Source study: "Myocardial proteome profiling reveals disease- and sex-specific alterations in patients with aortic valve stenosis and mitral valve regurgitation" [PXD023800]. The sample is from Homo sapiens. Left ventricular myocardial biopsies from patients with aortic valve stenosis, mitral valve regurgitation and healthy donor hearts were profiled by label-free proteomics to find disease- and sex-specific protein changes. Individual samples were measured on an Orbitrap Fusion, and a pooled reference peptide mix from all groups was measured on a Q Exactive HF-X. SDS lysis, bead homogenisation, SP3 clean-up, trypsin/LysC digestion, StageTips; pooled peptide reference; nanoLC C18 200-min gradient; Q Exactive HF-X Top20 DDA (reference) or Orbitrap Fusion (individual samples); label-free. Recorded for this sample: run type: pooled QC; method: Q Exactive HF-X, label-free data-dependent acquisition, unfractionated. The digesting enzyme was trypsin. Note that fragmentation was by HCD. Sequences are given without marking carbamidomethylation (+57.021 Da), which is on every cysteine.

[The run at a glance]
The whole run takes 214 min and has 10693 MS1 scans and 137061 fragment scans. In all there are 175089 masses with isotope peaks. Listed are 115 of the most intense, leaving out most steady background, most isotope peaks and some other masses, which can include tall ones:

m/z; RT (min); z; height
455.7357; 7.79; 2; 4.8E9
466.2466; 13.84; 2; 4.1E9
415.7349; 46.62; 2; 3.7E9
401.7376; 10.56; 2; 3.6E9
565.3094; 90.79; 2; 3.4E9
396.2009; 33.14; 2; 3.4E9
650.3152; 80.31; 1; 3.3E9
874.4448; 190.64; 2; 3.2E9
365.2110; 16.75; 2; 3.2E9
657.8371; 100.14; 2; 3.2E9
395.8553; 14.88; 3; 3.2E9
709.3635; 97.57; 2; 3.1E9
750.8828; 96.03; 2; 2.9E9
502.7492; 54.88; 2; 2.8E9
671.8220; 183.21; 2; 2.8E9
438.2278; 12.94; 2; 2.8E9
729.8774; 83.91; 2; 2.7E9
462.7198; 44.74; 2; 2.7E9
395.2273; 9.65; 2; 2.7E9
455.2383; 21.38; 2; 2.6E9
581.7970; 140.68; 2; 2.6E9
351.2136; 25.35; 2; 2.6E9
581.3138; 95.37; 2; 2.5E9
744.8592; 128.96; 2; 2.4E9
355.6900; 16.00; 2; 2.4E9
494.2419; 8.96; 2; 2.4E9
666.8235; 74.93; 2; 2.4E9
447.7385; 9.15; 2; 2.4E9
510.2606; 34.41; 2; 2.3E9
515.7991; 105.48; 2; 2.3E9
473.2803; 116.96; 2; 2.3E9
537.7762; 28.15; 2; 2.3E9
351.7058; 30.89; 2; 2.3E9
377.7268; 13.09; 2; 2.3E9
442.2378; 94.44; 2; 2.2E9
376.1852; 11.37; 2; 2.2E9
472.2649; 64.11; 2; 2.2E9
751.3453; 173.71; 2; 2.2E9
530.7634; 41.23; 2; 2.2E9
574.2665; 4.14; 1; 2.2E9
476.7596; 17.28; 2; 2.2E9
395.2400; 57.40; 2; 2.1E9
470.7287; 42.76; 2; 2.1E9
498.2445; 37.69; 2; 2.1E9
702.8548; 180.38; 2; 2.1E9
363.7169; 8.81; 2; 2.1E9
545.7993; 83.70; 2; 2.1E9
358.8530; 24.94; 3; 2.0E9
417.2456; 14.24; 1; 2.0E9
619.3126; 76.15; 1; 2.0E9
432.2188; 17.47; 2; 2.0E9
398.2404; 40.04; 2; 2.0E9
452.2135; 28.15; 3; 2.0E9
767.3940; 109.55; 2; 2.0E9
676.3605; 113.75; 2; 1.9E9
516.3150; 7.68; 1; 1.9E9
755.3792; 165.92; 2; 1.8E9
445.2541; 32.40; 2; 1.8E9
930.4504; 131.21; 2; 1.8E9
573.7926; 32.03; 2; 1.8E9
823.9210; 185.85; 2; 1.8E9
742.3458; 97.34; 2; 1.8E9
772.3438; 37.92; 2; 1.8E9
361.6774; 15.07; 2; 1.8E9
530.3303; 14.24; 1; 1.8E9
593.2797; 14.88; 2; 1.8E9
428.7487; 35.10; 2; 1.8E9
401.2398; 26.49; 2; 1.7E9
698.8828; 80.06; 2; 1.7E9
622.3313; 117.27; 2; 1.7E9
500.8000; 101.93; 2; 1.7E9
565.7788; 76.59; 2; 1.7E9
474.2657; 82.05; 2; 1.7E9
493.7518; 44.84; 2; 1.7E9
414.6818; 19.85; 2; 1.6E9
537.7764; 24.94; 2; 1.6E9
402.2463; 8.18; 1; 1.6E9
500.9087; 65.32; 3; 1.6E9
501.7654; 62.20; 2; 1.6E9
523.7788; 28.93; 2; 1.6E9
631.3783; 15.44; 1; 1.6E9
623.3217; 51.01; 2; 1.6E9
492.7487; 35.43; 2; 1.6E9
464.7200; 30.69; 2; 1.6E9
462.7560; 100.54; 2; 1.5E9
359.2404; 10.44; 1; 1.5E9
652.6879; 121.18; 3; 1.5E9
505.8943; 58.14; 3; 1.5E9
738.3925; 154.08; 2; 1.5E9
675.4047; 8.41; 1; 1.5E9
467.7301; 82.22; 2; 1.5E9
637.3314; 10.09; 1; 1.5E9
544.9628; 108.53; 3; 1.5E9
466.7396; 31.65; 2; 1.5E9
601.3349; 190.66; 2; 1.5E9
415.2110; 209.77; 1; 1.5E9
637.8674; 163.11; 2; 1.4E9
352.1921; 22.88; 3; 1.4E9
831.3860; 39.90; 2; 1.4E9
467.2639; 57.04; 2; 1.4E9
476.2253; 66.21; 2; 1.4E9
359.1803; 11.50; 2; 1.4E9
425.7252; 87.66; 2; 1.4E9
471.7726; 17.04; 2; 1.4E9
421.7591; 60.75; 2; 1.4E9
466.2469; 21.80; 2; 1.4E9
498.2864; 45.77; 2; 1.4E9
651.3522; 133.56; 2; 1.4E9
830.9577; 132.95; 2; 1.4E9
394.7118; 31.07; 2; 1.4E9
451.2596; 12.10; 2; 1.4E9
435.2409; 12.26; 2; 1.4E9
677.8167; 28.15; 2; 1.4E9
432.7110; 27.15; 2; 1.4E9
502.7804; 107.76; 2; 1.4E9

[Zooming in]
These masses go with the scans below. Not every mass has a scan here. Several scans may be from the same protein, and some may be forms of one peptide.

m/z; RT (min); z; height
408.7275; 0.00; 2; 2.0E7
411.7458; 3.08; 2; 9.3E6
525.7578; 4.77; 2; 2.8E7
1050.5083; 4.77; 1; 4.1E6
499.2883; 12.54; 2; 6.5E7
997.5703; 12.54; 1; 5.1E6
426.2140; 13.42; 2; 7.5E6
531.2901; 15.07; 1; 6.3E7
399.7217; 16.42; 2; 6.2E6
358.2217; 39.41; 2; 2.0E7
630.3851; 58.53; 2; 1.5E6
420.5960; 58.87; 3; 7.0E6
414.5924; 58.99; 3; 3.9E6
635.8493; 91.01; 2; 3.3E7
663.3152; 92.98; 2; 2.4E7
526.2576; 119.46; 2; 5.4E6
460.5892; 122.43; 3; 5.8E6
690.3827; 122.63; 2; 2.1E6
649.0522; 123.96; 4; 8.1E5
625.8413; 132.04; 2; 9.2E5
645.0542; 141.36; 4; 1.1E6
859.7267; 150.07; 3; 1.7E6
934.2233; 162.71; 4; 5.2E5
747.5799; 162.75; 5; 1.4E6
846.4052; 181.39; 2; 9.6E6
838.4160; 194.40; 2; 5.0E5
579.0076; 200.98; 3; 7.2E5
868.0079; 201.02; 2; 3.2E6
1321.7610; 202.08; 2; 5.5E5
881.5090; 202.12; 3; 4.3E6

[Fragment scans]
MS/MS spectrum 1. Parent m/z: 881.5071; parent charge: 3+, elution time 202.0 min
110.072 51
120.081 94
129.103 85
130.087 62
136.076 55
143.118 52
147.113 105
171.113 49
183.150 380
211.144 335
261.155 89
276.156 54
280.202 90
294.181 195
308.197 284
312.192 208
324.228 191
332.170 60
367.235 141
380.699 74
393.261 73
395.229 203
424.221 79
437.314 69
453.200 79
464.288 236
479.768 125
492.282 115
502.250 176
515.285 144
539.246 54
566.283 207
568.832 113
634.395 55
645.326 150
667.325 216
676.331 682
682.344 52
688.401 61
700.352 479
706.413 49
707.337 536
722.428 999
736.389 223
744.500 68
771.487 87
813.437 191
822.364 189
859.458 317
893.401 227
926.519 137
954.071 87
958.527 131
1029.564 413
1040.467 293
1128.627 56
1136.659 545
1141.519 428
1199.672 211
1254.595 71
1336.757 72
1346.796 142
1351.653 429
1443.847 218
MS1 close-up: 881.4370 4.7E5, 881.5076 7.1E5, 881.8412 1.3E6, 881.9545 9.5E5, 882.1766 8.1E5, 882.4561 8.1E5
Peak assignments: y1 at 147.113, y2 at 276.156, y4 at 502.250, y6 at 700.352, y7 at 813.437, y8 at 926.519, y10 at 1136.659, y10^2+ at 568.832, y12 at 1346.796, y13 at 1443.847, y13^2+ at 722.428, y18^2+ at 954.071, b2 at 171.113, b7 at 736.389, b10 at 1029.564, b11 at 1128.627, b12 at 1199.672, y1-H2O at 129.103, y1-NH3 at 130.087, y6-H2O at 682.344, a2 at 143.118, int(VPP) at 294.181, int(IPP) at 308.197, int(LPT) at 312.192, int(IPL) at 324.228, int(PVVA) at 367.235, int(IPLL) at 437.314, int(PPEE) at 453.200, int(PPVVA) at 464.288, int(PPEEI) at 566.283
Call: AVPPEEIPPVVAPPIPLLLPTPEEK
Probability correct: 99%
Other contenders: -
Probable second peptide in the scan: QGLLPLTFADPADYNK, 2+, precursor 881.95. Ions: y2 at 261.155, y3 at 424.221, y4 at 539.246, y6 at 707.337, y7 at 822.364, y8 at 893.401, y9 at 1040.467, y10 at 1141.519, y11 at 1254.595, y12 at 1351.653

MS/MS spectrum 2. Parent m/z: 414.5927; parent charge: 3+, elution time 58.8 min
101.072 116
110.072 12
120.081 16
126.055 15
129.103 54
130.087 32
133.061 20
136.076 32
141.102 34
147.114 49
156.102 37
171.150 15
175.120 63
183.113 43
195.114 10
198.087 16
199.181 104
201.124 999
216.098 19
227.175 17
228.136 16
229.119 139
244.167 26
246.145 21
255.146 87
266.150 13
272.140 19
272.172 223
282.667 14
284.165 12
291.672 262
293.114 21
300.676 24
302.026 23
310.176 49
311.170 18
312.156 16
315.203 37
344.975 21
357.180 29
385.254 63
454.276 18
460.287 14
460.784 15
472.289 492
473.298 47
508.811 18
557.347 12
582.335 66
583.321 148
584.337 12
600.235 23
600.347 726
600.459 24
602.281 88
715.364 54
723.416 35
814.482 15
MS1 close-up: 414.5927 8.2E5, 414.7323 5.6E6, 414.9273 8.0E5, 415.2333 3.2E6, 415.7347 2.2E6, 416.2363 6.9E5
Peak assignments: y1 at 147.114, y3 at 315.203, y9^2+ at 460.287, y10^2+ at 508.811, y11^2+ at 557.347, b6 at 600.347, b6^2+ at 300.676, b8 at 814.482, y1-H2O at 129.103, y1-NH3 at 130.087, y2-NH3 at 201.124, b6-H2O at 582.335, b6-NH3 at 583.321, b6-H2O^2+ at 291.672, int(PP) at 195.114, int(LI-CO) at 199.181, int(LI) at 227.175
Call: KPPPPT(-h2o)TLIPAK
Probability correct: 75%
Other contenders: KPPPPTT(-h2o)LIPAK - 10%; other - 15%

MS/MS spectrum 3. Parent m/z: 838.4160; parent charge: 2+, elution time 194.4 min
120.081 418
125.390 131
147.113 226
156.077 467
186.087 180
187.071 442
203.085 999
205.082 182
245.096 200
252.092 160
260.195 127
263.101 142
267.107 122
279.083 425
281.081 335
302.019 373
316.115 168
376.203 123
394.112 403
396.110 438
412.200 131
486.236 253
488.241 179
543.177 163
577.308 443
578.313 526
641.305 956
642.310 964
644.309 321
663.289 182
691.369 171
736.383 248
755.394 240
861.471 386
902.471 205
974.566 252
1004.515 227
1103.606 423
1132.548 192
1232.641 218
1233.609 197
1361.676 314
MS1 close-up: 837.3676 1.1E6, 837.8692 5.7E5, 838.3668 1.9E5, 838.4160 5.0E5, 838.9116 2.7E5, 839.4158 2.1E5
Peak assignments: y1 at 147.113, y2 at 260.195, y7 at 861.471, y8 at 974.566, y9 at 1103.606, y10 at 1232.641, y11 at 1361.676, b3 at 186.087
Call: GAGEEEEIDIMELLK
Probability correct: 90%
Other contenders: -

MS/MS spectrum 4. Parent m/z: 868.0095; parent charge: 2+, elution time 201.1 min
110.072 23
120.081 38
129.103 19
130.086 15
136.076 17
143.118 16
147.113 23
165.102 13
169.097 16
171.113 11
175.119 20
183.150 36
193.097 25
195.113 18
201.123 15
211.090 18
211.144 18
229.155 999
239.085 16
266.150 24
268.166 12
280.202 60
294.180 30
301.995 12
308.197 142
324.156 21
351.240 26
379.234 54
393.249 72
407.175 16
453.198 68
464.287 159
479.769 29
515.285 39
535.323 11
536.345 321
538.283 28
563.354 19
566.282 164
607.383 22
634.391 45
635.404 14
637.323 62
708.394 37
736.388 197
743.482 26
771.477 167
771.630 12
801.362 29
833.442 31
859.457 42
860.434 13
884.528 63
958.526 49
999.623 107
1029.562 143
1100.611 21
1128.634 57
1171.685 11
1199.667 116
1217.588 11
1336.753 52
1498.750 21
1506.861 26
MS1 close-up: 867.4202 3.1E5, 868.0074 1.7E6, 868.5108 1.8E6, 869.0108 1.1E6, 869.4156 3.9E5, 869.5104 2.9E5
Compared with scan 1, this peptide measures about 907.50 Da lighter. Shared peaks include scan 1's b2, b7, b10, b11 and b12. Shifted by that mass: that scan's y13 to 536.345 (y5 here).
Peak assignments: y2 at 229.155, y5 at 536.345, y6 at 607.383, y10 at 999.623, b2 at 171.113, b3 at 268.166, b7 at 736.388, b8 at 833.442, b10 at 1029.562, b11 at 1128.634, b12 at 1199.667, b15 at 1506.861, y2-H2O at 211.144, a2 at 143.118, a7 at 708.394, int(AP) at 169.097, int(PP) at 195.113, int(APP) at 266.150, int(VPP) at 294.180, int(IPP) at 308.197, int(PPE) at 324.156, int(APPI) at 379.234, int(PPVV) at 393.249, int(PPEE) at 453.198, int(PPVVA) at 464.287, int(PPEEI) at 566.282
Call: AVPPEEIPPVVAPPIPL
Probability correct: 99%
Other contenders: -

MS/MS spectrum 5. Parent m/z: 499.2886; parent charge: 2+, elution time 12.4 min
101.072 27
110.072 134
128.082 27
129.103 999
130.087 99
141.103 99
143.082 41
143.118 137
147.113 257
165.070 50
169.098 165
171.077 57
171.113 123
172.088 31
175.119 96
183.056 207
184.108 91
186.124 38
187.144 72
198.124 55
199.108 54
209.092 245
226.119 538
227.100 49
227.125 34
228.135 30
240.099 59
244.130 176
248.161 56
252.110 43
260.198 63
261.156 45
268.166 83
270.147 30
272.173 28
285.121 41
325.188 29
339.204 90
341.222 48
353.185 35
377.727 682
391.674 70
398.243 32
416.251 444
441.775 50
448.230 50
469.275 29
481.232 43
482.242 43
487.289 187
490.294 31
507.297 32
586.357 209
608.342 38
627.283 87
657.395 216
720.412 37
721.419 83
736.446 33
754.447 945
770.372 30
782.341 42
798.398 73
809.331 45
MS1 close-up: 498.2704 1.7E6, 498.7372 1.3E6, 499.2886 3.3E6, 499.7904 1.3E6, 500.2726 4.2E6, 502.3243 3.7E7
Peak assignments: y1 at 147.113, y2 at 248.161, y4 at 416.251, y5 at 487.289, y6 at 586.357, y7 at 657.395, y8 at 754.447, y8^2+ at 377.727, y9^2+ at 441.775, b2 at 244.130, y1-H2O at 129.103, y1-NH3 at 130.087, y4-H2O at 398.243, y5-H2O at 469.275, b2-H2O at 226.119, b2-NH3 at 227.100, int(PA-CO) at 141.103, int(AV-CO) at 143.118, int(PA) at 169.098, int(AV) at 171.113, int(PAV) at 268.166, int(PAT) at 270.147, int(PAVA) at 339.204, int(PAVAPA) at 507.297
Call: DKPAVAPATK
Probability correct: 99%
Other contenders: -

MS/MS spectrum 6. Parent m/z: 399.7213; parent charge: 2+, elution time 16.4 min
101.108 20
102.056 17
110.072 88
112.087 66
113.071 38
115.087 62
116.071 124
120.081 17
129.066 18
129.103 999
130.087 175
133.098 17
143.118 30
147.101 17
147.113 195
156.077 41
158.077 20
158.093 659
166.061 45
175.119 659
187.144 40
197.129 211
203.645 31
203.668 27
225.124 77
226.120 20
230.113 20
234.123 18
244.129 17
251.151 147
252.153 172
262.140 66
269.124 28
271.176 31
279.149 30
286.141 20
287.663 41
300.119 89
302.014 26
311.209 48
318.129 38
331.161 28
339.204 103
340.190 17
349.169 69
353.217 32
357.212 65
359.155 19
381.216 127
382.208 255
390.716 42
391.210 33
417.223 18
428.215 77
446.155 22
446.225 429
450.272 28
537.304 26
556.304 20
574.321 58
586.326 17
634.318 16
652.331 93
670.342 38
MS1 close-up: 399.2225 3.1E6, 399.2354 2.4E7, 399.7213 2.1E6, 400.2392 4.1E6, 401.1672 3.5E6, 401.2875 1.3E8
Peak assignments: y1 at 147.113, y2 at 262.140, y3 at 349.169, y4 at 446.225, y6 at 670.342, b3 at 353.217, b4 at 450.272, b5 at 537.304, b6 at 652.331, y1-H2O at 129.103, y1-NH3 at 130.087, y2-H2O at 244.129, y3-H2O at 331.161, y4-H2O at 428.215, b6-H2O at 634.318, a1 at 101.108, precursor-H2O^2+ at 390.716, precursor-NH3^2+ at 391.210, int(PSD) at 300.119
Call: KLE(-h2o)PSDK
Probability correct: 85%
Other contenders: other - 15%

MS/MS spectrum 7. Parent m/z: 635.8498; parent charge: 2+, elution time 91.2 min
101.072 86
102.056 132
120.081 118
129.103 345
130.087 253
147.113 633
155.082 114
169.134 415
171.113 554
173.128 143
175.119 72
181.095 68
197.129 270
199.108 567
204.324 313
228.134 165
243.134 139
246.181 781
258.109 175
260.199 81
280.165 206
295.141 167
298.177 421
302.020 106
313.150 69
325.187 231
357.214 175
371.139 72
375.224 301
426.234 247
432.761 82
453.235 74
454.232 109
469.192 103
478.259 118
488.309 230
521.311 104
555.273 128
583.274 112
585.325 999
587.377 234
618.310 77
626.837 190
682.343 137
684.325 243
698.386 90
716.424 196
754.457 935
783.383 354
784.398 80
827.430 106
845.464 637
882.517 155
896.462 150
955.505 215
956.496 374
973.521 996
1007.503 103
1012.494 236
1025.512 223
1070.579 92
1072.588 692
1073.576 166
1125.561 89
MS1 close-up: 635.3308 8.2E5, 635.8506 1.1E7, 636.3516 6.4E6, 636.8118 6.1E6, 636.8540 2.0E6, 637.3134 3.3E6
Peak assignments: y1 at 147.113, y2 at 246.181, y3 at 375.224, y4 at 488.309, y5 at 587.377, y6 at 716.424, y7 at 845.464, y8 at 973.521, y9 at 1072.588, y10^2+ at 585.325, b2 at 199.108, b3 at 298.177, b4 at 426.234, b5 at 555.273, b6 at 684.325, b7 at 783.383, b8 at 896.462, b9 at 1025.512, y1-H2O at 129.103, y1-NH3 at 130.087, y3-H2O at 357.214, y8-H2O at 955.505, y8-NH3 at 956.496, y8-H2O^2+ at 478.259, b2-H2O at 181.095, b3-H2O at 280.165, b9-H2O at 1007.503, a2 at 171.113, precursor-H2O^2+ at 626.837, int(PV-CO) at 169.134, int(PV) at 197.129, int(VQ) at 228.134, int(IE) at 243.134, int(QE) at 258.109, int(PVQ) at 325.187, int(PVQE) at 454.232, int(PVQEE) at 583.274, int(PVQEEV) at 682.343, imm Q at 101.072, imm E at 102.056
Call: TPVQEEVIEVK
Probability correct: 99%
Other contenders: -

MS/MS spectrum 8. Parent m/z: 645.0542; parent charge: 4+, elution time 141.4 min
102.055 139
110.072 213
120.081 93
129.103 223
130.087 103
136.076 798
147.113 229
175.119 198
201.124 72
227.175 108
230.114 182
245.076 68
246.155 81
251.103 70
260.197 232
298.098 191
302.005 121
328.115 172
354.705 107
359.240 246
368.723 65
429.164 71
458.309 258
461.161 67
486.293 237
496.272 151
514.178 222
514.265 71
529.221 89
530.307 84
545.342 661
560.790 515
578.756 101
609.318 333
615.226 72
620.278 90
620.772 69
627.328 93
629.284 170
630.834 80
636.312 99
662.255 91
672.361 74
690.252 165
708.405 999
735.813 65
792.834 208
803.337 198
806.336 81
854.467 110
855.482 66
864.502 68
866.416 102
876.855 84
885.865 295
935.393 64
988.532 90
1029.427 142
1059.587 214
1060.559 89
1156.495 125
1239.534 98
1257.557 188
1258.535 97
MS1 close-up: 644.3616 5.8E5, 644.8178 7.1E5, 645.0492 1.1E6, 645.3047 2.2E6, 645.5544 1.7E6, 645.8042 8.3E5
Peak assignments: y1 at 175.119, y2 at 246.155, y3 at 359.240, y4 at 458.309, y5 at 545.342, y6 at 708.405, y6^2+ at 354.705, y8 at 864.502, b2 at 298.098, b3 at 461.161, b6 at 806.336, b8^2+ at 529.221, b9 at 1156.495, b9^2+ at 578.756, b10 at 1257.557, b10^2+ at 629.284, b13^2+ at 792.834, b15^2+ at 885.865, b16^2+ at 935.393, b10-H2O at 1239.534, b10-H2O^2+ at 620.278, b10-NH3^2+ at 620.772, b15-H2O^2+ at 876.855, int(VT) at 201.124, int(DE) at 245.076, int(YS) at 251.103, int(PDD) at 328.115, int(TPDD) at 429.164, int(PDDEG) at 514.178, imm E at 102.055, imm H at 110.072, imm Y at 136.076
Call: CHYMTIHNVTPDDEGVYSVIAR
Probability correct: 99%
Other contenders: -

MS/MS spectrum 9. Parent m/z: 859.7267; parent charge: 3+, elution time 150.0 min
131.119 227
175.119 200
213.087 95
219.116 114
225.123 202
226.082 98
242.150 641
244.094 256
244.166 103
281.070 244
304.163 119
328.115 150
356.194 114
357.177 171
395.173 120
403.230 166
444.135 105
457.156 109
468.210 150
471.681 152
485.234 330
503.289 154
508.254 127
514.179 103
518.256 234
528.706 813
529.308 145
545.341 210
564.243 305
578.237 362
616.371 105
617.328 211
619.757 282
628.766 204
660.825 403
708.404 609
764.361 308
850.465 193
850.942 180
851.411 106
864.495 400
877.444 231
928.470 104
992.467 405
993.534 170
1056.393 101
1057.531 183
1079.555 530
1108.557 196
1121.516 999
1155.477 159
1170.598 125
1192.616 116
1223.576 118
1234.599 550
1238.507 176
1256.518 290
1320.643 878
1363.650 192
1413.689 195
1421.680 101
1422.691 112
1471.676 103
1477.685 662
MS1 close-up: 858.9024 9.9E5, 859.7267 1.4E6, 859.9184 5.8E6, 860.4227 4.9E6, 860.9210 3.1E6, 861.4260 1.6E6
The same neutral mass as scan 8, in a different charge state, but 9 min later. Shared peaks include scan 8's y1, y5, y6 and y8.
Peak assignments: y1 at 175.119, y5 at 545.341, y6 at 708.404, y8 at 864.495, y9 at 993.534, y10 at 1108.557, y12 at 1320.643, y12^2+ at 660.825, y13 at 1421.680, int(PDD) at 328.115, int(PDDE) at 457.156, int(PDDEG) at 514.179, y13 13C at 1422.691
Call: CHYMTIHNVTPDDEGVYSVIAR
Probability correct: 90%
Other contenders: -
Probable second peptide in the scan: LQNEIEDLM(ox)VDVER, 2+, precursor 859.92. Ions: b2 at 242.150, y2 at 304.163, b3 at 356.194, y3 at 403.230, b4 at 485.234, y4 at 518.256, y5 at 617.328, y6 at 764.361, y7 at 877.444, y8 at 992.467, y9 at 1121.516, y10 at 1234.599, y11 at 1363.650, y12 at 1477.685

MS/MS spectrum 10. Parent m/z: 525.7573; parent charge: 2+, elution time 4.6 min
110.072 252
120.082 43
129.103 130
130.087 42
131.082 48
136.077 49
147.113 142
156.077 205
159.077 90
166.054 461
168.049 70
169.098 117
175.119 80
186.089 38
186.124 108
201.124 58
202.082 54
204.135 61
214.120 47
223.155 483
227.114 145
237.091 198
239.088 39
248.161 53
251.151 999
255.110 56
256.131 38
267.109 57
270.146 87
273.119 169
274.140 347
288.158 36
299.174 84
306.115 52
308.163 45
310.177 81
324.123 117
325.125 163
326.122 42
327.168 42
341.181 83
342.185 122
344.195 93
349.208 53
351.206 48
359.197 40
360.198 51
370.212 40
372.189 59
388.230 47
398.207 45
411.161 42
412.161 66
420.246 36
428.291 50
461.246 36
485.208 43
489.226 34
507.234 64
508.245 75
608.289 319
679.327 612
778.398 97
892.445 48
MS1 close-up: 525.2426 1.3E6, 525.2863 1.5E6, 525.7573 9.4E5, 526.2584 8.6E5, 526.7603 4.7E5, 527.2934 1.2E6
Peak assignments: y1 at 147.113, y2 at 248.161, y3 at 349.208, y6 at 608.289, y7 at 679.327, y8 at 778.398, y9 at 892.445, b2 at 159.077, b3 at 273.119, b4 at 372.189, y1-H2O at 129.103, y1-NH3 at 130.087, b3-H2O at 255.110, a2 at 131.082, a4 at 344.195
Call: ASNVAGSDTTK
Probability correct: 99%
Other contenders: -

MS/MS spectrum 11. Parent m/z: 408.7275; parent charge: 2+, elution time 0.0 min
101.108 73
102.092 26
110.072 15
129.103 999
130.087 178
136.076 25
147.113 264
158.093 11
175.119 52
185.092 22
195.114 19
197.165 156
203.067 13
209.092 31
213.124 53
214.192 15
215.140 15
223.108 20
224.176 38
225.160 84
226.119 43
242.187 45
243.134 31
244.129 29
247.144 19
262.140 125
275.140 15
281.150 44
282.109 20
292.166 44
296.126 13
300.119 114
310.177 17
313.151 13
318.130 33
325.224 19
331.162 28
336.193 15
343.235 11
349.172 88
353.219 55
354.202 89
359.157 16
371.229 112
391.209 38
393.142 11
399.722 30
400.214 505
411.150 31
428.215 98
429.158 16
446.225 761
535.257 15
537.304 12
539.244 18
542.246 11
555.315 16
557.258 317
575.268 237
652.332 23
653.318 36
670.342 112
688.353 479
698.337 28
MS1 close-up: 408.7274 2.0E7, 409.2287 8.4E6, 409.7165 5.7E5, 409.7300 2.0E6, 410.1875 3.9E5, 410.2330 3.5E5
Compared with scan 6, this peptide measures about 18.01 Da heavier. The peaks in common include scan 6's y1, y2, y3 and y4. Moved by the same mass: scan 6's b3 to 371.229, b5 to 555.315, b6 to 670.342, y6 to 688.353.
Peak assignments: y1 at 147.113, y2 at 262.140, y3 at 349.172, y4 at 446.225, y5 at 575.268, y6 at 688.353, b2 at 242.187, b3 at 371.229, b5 at 555.315, b6 at 670.342, y1-H2O at 129.103, y1-NH3 at 130.087, y2-H2O at 244.129, y3-H2O at 331.162, y4-H2O at 428.215, y5-H2O at 557.258, b2-H2O at 224.176, b2-NH3 at 225.160, b3-H2O at 353.219, b3-NH3 at 354.202, b5-H2O at 537.304, b6-H2O at 652.332, b6-NH3 at 653.318, a1 at 101.108, a2 at 214.192, a3 at 343.235, precursor-H2O^2+ at 399.722, precursor-NH3^2+ at 400.214, int(PS) at 185.092, int(SD) at 203.067, int(LE-CO) at 215.140, int(LE) at 243.134, int(PSD-H2O) at 282.109, int(PSD) at 300.119
Call: KLEPSDK
Probability correct: 99%
Other contenders: -

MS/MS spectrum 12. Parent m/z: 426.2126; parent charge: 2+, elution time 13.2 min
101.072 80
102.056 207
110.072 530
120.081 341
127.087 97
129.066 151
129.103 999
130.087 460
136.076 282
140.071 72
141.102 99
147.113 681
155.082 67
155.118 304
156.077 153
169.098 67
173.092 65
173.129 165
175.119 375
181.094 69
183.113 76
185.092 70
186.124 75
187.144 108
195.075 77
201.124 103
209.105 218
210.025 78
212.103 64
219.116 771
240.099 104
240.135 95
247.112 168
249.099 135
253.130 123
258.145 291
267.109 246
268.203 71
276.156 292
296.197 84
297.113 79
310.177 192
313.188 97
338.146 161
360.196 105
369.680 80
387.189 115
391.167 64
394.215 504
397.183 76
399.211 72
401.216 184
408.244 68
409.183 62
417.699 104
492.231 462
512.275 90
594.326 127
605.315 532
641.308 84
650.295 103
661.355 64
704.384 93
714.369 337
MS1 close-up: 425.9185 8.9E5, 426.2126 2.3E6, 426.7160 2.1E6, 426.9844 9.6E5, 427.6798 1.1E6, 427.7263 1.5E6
Peak assignments: y1 at 147.113, y2 at 276.156, y4 at 492.231, y5 at 605.315, y6 at 704.384, b2 at 247.112, b3 at 360.196, y1-H2O at 129.103, y1-NH3 at 130.087, y2-H2O at 258.145, y3-H2O at 387.189, b2-CH4SO at 183.113, b3-CH4SO at 296.197, b5-CH4SO at 512.275, a2 at 219.116, precursor-CH4SO^2+ at 394.215, precursor-NH3^2+ at 417.699, imm E at 102.056
Call: M(ox)VISEEK
Probability correct: 99%
Other contenders: -

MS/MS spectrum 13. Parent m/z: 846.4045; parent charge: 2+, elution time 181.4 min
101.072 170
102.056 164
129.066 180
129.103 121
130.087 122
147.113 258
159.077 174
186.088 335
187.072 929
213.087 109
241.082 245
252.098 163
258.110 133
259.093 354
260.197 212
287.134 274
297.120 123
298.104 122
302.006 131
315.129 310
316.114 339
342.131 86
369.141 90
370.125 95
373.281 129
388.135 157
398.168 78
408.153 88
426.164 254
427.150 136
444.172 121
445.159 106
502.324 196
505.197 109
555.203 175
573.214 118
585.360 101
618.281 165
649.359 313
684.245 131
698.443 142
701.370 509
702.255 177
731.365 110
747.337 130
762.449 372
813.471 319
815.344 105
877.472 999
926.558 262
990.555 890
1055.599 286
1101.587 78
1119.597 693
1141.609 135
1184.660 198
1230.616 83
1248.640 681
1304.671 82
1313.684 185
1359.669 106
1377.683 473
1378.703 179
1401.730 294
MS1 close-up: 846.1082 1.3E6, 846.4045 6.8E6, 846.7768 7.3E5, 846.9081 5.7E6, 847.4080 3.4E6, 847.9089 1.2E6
Compared with scan 3, this peptide measures about 15.98 Da heavier. The peaks in common include that scan's b3, y1 and y2. Moved by the same mass: that scan's y8 to 990.555, y9 to 1119.597, y10 to 1248.640, y11 to 1377.683.
Peak assignments: y1 at 147.113, y2 at 260.197, y3 at 373.281, y4 at 502.324, y5 at 649.359, y6 at 762.449, y7 at 877.472, y8 at 990.555, y9 at 1119.597, y10 at 1248.640, y11 at 1377.683, b2 at 129.066, b3 at 186.088, b4 at 315.129, b5 at 444.172, b6 at 573.214, b7 at 702.255, b8 at 815.344, y1-H2O at 129.103, y1-NH3 at 130.087, y5-CH4SO at 585.360, y6-CH4SO at 698.443, y7-CH4SO at 813.471, y8-CH4SO at 926.558, y9-CH4SO at 1055.599, y9-H2O at 1101.587, y11-CH4SO at 1313.684, y11-H2O at 1359.669, b4-H2O at 297.120, b5-H2O at 426.164, b6-H2O at 555.203, b7-H2O at 684.245, a2 at 101.072, a4 at 287.134, int(GE-CO) at 159.077, int(GE) at 187.072, int(EE-H2O) at 241.082, int(AGE) at 258.110, int(EE) at 259.093, int(GEE-H2O) at 298.104, int(GEE) at 316.114, int(EEE-H2O) at 370.125, int(EEE) at 388.135, int(GEEE) at 445.159, int(DIM(ox)E) at 505.197, imm E at 102.056
Call: GAGEEEEIDIM(ox)ELLK
Probability correct: 99%
Other contenders: -

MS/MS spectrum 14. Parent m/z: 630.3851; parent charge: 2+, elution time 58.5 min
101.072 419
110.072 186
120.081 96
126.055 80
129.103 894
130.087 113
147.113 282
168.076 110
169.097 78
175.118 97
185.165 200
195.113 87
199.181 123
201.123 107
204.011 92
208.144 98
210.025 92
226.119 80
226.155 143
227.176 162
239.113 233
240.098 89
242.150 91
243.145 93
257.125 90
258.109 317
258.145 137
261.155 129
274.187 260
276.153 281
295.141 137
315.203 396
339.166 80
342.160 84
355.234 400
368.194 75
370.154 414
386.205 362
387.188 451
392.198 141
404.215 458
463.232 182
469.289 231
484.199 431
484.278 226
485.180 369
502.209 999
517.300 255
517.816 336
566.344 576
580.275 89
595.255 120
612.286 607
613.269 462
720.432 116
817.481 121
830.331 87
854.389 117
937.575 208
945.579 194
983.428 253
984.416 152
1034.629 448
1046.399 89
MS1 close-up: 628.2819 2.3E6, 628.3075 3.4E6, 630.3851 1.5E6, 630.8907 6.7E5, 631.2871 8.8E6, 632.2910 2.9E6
Peak assignments: y1 at 147.113, y3 at 315.203, y9 at 937.575, y9^2+ at 469.289, y10 at 1034.629, y10^2+ at 517.816, y11^2+ at 566.344, b2 at 226.155, b9 at 945.579, y1-H2O at 129.103, y1-NH3 at 130.087, y2-NH3 at 201.123, b2-H2O at 208.144
Call: KPPPPTTLIPAK
Probability correct: 90%
Other contenders: -

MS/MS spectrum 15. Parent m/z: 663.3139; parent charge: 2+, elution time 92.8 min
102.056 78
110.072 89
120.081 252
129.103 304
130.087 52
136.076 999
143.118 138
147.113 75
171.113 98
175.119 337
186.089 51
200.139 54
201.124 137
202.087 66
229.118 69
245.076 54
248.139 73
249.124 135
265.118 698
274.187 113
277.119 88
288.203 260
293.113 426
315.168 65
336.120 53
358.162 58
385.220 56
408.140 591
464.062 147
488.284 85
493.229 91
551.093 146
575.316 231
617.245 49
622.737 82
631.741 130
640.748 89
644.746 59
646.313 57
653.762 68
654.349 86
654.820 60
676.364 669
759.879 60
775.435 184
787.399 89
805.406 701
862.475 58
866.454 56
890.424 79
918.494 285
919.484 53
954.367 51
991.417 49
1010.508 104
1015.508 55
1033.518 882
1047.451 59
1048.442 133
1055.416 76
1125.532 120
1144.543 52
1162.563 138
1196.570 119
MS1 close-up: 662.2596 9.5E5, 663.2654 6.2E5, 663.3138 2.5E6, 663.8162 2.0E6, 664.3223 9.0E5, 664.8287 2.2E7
Peak assignments: y1 at 175.119, y2 at 288.203, y4 at 488.284, y5 at 575.316, y6 at 676.364, y7 at 805.406, y8 at 918.494, y9 at 1033.518, y10 at 1162.563, b2 at 293.113, b3 at 408.140, y7-H2O at 787.399, y9-H2O at 1015.508, y10-H2O at 1144.543, a2 at 265.118, int(DL-CO) at 201.124, int(DL) at 229.118, int(ED) at 245.076, int(EDL) at 358.162, imm E at 102.056, imm Y at 136.076
Call: YEDLETSAELR
Probability correct: 99%
Other contenders: -

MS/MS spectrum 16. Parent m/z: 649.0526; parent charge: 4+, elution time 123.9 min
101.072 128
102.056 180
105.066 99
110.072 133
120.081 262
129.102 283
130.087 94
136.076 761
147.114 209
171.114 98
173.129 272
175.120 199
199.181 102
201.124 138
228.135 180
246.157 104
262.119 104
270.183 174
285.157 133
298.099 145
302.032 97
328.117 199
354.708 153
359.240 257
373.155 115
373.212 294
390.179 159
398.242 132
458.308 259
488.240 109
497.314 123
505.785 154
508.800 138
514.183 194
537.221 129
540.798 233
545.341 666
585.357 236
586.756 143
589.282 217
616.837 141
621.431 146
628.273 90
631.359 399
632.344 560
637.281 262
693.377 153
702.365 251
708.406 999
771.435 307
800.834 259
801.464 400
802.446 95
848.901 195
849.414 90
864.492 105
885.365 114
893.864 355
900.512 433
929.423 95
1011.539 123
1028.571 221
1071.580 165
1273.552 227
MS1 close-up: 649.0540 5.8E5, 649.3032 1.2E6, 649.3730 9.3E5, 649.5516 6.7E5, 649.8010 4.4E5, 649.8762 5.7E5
Against scan 8, the neutral mass is about 15.99 Da heavier. The peaks in common include that scan's y1, y2, y3, y4, y5, y6, y6^2+ and y8. Shifted by that mass, divided by the ion's charge: that scan's b8^2+ to 537.221, b9^2+ to 586.756, b10 to 1273.552, b10^2+ to 637.281, b13^2+ to 800.834.
Peak assignments: y1 at 175.120, y2 at 246.157, y3 at 359.240, y4 at 458.308, y5 at 545.341, y6 at 708.406, y6^2+ at 354.708, y8 at 864.492, b2 at 298.099, b8^2+ at 537.221, b9^2+ at 586.756, b10 at 1273.552, b10^2+ at 637.281, b13^2+ at 800.834, b15^2+ at 893.864, b10-H2O^2+ at 628.273, int(PDD) at 328.117, int(PDDEG) at 514.183, imm E at 102.056, imm H at 110.072, imm Y at 136.076
Call: CHYM(ox)TIHNVTPDDEGVYSVIAR
Probability correct: 99%
Other contenders: -
Probable second peptide in the scan: LGVQVVITDPEK, 2+, precursor 649.37. Ions: y1 at 147.114, b2 at 171.114, b3 at 270.183, y3 at 373.212, b4 at 398.242, y4 at 488.240, b5 at 497.314, y5 at 589.282, y8 at 900.512, y9 at 1028.571

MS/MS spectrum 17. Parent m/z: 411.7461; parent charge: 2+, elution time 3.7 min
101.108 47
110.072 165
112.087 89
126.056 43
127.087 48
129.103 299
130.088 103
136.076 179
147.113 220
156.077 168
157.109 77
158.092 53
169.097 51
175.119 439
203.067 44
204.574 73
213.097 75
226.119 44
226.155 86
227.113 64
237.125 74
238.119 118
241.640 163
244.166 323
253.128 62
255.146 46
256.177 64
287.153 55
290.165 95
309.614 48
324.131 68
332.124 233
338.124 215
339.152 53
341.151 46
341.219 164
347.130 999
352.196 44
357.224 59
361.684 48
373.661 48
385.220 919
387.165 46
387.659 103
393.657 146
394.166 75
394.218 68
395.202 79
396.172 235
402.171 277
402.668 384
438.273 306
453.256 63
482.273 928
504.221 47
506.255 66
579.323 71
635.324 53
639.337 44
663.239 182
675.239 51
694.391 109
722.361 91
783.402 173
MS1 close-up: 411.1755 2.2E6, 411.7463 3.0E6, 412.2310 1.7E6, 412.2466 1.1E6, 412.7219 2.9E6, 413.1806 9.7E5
Peak assignments: y1 at 147.113, y2 at 244.166, y3 at 341.219, y4 at 438.273, b2 at 256.177, b3 at 385.220, b4 at 482.273, b4^2+ at 241.640, b5 at 579.323, b5^2+ at 290.165, y1-H2O at 129.103, y1-NH3 at 130.088, y2-H2O at 226.155, a3 at 357.224, imm K at 101.108, imm R-NH3 at 112.087
Call: RVEPPPK
Probability correct: 99%
Other contenders: -

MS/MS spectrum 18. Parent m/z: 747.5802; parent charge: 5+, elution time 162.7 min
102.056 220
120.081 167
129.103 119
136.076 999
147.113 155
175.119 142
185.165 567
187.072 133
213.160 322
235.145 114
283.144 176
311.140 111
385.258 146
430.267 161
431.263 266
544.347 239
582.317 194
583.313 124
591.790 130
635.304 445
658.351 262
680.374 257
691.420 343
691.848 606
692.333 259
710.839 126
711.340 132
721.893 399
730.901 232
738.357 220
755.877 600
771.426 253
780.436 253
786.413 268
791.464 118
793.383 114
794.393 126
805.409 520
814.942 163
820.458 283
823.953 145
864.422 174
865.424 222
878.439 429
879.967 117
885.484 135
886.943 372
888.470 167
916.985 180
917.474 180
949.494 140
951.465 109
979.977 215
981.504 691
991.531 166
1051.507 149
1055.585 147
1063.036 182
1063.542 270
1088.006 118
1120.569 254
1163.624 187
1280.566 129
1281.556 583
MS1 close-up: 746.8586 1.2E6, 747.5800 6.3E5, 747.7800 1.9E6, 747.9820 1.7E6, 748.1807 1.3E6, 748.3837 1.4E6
Peak assignments: y1 at 175.119, y3 at 385.258, y6 at 658.351, y7 at 786.413, y8 at 885.484, y10^2+ at 591.790, y11^2+ at 635.304, y12^2+ at 691.848, y13^2+ at 755.877, y14^2+ at 805.409, y15^2+ at 886.943, y16^2+ at 951.465, y17^2+ at 979.977, y19^2+ at 1088.006, b8 at 949.494, b10 at 1163.624, b10^2+ at 582.317, b12^2+ at 680.374, b13^2+ at 730.901, b14^2+ at 780.436, b15^2+ at 823.953, b16^2+ at 888.470, b17^2+ at 916.985, b18^2+ at 981.504, b19^2+ at 1063.036, y15-NH3^2+ at 878.439, b13-H2O^2+ at 721.893, b14-H2O^2+ at 771.426, b15-H2O^2+ at 814.942, b16-NH3^2+ at 879.967, int(EG) at 187.072, imm E at 102.056, imm F at 120.081, imm Y at 136.076, b19^2+ 13C at 1063.542
Call: KPPVFDQHLTPVTVSEGEYVQLSCHVQGSEPIR
Probability correct: 99%
Other contenders: -

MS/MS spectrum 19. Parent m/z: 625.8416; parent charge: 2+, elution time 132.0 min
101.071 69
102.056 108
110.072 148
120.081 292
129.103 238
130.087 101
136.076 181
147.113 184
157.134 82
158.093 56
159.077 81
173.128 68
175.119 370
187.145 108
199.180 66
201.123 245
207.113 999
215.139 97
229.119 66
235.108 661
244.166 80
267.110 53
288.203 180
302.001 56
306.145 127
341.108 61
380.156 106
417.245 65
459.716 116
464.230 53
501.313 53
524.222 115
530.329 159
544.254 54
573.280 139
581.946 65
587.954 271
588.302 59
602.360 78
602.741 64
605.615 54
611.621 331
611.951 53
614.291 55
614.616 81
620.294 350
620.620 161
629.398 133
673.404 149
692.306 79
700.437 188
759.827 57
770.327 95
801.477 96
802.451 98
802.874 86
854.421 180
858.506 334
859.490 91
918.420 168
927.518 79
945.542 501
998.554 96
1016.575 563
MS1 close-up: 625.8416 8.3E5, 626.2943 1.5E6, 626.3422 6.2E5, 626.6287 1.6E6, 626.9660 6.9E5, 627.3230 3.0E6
Peak assignments: y1 at 175.119, y2 at 288.203, y3 at 417.245, y4 at 530.329, y5 at 629.398, y6 at 700.437, y7 at 801.477, y8 at 858.506, y9 at 945.542, y10 at 1016.575, b2 at 235.108, b3 at 306.145, y1-NH3 at 158.093, y9-H2O at 927.518, a2 at 207.113, int(AS) at 159.077, imm E at 102.056, imm F at 120.081
Call: SFASGTAVLELR
Probability correct: 99%
Other contenders: -

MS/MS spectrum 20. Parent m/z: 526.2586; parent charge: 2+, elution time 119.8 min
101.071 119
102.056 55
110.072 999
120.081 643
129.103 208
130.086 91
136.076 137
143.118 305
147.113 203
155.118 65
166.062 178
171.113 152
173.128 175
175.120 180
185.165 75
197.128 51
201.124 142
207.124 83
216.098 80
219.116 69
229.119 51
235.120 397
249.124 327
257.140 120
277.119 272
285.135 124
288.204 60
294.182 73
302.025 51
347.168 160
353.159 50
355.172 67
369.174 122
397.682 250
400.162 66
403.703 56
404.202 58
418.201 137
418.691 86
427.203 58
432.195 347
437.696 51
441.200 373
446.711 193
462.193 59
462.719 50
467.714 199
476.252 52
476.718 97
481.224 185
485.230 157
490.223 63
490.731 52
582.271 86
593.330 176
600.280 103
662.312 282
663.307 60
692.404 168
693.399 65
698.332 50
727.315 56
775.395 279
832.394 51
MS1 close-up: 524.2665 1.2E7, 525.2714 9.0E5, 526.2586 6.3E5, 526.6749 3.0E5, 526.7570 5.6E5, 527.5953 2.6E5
Peak assignments: y1 at 175.120, y3 at 347.168, y4 at 462.193, y6 at 662.312, y7 at 775.395, b2 at 277.119, a2 at 249.124, imm E at 102.056, imm F at 120.081
Call: FEISIDGDR
Probability correct: 99%
Other contenders: -

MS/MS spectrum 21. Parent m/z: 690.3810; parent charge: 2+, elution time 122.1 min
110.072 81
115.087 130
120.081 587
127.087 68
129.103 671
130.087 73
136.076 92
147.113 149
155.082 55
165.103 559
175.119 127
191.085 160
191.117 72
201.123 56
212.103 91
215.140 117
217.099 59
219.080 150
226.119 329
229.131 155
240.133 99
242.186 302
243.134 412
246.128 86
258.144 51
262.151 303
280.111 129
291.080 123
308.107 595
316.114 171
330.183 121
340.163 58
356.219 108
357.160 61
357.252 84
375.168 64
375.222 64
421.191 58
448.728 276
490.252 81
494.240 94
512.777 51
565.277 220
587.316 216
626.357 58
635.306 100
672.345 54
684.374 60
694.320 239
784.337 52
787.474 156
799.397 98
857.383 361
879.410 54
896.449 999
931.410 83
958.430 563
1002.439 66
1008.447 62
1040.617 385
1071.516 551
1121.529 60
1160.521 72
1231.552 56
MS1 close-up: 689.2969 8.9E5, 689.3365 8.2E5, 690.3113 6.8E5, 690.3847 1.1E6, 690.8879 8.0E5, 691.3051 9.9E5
Peak assignments: y1 at 175.119, y2 at 262.151, y5 at 587.316, y7 at 799.397, y8 at 896.449, y8^2+ at 448.728, y9^2+ at 512.777, b2 at 243.134, b3 at 356.219, a2 at 215.140, int(PPDIPD) at 635.306
Call: LELKPPDIPDSR
Probability correct: 99%
Other contenders: -
Probable second peptide in the scan: FCLTYEASMTR, 2+, precursor 689.81. Ions: b2 at 308.107, b3 at 421.191, y4 at 494.240, y5 at 565.277, y6 at 694.320, y7 at 857.383, y8 at 958.430, y9 at 1071.516, y10 at 1231.552

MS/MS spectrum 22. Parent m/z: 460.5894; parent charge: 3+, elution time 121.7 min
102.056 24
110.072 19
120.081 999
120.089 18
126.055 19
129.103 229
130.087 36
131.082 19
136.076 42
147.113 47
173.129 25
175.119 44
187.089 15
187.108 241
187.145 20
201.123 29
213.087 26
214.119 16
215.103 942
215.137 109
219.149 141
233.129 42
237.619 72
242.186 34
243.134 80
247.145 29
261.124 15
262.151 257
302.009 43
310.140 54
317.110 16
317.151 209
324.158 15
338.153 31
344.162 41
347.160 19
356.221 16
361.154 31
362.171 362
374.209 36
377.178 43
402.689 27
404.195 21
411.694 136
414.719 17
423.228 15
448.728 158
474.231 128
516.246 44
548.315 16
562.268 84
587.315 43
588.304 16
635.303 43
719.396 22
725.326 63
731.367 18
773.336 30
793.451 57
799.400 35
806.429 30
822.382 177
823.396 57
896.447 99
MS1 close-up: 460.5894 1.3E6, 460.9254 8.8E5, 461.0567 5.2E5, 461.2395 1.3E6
The same neutral mass as scan 21, at another charge and at about the same time. Recurring here: that scan's b2, b3, y1, y2, y5, y7, y8 and y8^2+.
Peak assignments: y1 at 175.119, y2 at 262.151, y3 at 377.178, y4 at 474.231, y4^2+ at 237.619, y5 at 587.315, y7 at 799.400, y8 at 896.447, y8^2+ at 448.728, b2 at 243.134, b3 at 356.221, b7 at 793.451, a2 at 215.137, imm E at 102.056
Call: LELKPPDIPDSR
Probability correct: 99%
Other contenders: -

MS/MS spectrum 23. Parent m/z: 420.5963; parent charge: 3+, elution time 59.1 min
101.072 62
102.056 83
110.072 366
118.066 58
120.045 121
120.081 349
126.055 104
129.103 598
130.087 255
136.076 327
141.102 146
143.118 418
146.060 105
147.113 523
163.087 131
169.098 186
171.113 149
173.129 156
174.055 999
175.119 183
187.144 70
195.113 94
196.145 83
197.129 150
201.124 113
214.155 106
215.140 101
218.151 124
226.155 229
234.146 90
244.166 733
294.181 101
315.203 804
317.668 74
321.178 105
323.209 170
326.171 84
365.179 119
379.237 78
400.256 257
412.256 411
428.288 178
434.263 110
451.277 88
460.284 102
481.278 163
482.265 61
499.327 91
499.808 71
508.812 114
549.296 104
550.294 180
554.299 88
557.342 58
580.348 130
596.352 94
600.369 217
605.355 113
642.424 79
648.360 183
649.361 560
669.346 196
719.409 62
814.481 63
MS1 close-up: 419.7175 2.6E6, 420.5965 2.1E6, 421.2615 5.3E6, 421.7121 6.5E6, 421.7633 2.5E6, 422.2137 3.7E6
Same neutral mass as scan 14, in a different charge state. Shared peaks include scan 14's b2, y1 and y3.
Peak assignments: y1 at 147.113, y2 at 218.151, y3 at 315.203, y4 at 428.288, y6 at 642.424, b2 at 226.155, b3 at 323.209, b7 at 719.409, b11^2+ at 557.342, y1-H2O at 129.103, y1-NH3 at 130.087, y2-NH3 at 201.124, y9-H2O^2+ at 460.284, y10-H2O^2+ at 508.812, b8-H2O at 814.481
Call: KPPPPTTLIPAK
Probability correct: 99%
Other contenders: -

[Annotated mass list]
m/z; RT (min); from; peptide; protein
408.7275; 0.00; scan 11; KLEPSDK; TTN
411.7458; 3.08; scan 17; RVEPPPK; TTN
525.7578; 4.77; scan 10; ASNVAGSDTTK; TTN
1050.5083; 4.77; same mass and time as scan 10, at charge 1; ASNVAGSDTTK; TTN
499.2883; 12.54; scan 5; DKPAVAPATK; TTN
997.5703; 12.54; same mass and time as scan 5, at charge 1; DKPAVAPATK; TTN
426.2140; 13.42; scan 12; M(ox)VISEEK; TTN
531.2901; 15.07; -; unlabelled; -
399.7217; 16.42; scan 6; KLE(-h2o)PSDK; TTN
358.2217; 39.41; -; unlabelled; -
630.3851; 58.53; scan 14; KPPPPTTLIPAK; TTN
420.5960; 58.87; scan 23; KPPPPTTLIPAK; TTN
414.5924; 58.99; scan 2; KPPPPT(-h2o)TLIPAK (site uncertain); TTN
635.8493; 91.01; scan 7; TPVQEEVIEVK; TTN
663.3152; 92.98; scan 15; YEDLETSAELR; TTN
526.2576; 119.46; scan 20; FEISIDGDR; TTN
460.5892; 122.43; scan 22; LELKPPDIPDSR; TTN
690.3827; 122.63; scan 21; LELKPPDIPDSR; TTN
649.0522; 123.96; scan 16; CHYM(ox)TIHNVTPDDEGVYSVIAR; TTN
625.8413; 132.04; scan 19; SFASGTAVLELR; TTN
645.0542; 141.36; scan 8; CHYMTIHNVTPDDEGVYSVIAR; TTN
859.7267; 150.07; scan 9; CHYMTIHNVTPDDEGVYSVIAR; TTN
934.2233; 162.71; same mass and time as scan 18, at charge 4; KPPVFDQHLTPVTVSEGEYVQLSCHVQGSEPIR; TTN
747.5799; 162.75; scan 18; KPPVFDQHLTPVTVSEGEYVQLSCHVQGSEPIR; TTN
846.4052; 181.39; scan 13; GAGEEEEIDIM(ox)ELLK; TTN
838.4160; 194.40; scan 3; GAGEEEEIDIMELLK; TTN
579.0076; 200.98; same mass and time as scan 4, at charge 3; AVPPEEIPPVVAPPIPL; TTN
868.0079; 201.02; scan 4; AVPPEEIPPVVAPPIPL; TTN
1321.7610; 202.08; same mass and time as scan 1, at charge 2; AVPPEEIPPVVAPPIPLLLPTPEEK; TTN
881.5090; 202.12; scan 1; AVPPEEIPPVVAPPIPLLLPTPEEK; TTN

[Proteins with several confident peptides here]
- Scans 1, 2, 3, 4, 5, 6, 7, 8, 9, 10, 11, 12, 13, 14, 15, 16, 17, 18, 19, 20, 21, 22 and 23: 16 peptides of Titin (TTN, Q8WZ42). These scans cover residues 9271-9303, 9322-9333, 9347-9357, 9364-9373, 9497-9511, 9623-9638, 9745-9755, 9814-9835, 9857-9868, 9878-9902, 9939-9950, 10148-10158, 10167-10173 and 10208-10214 of its 34350 residues.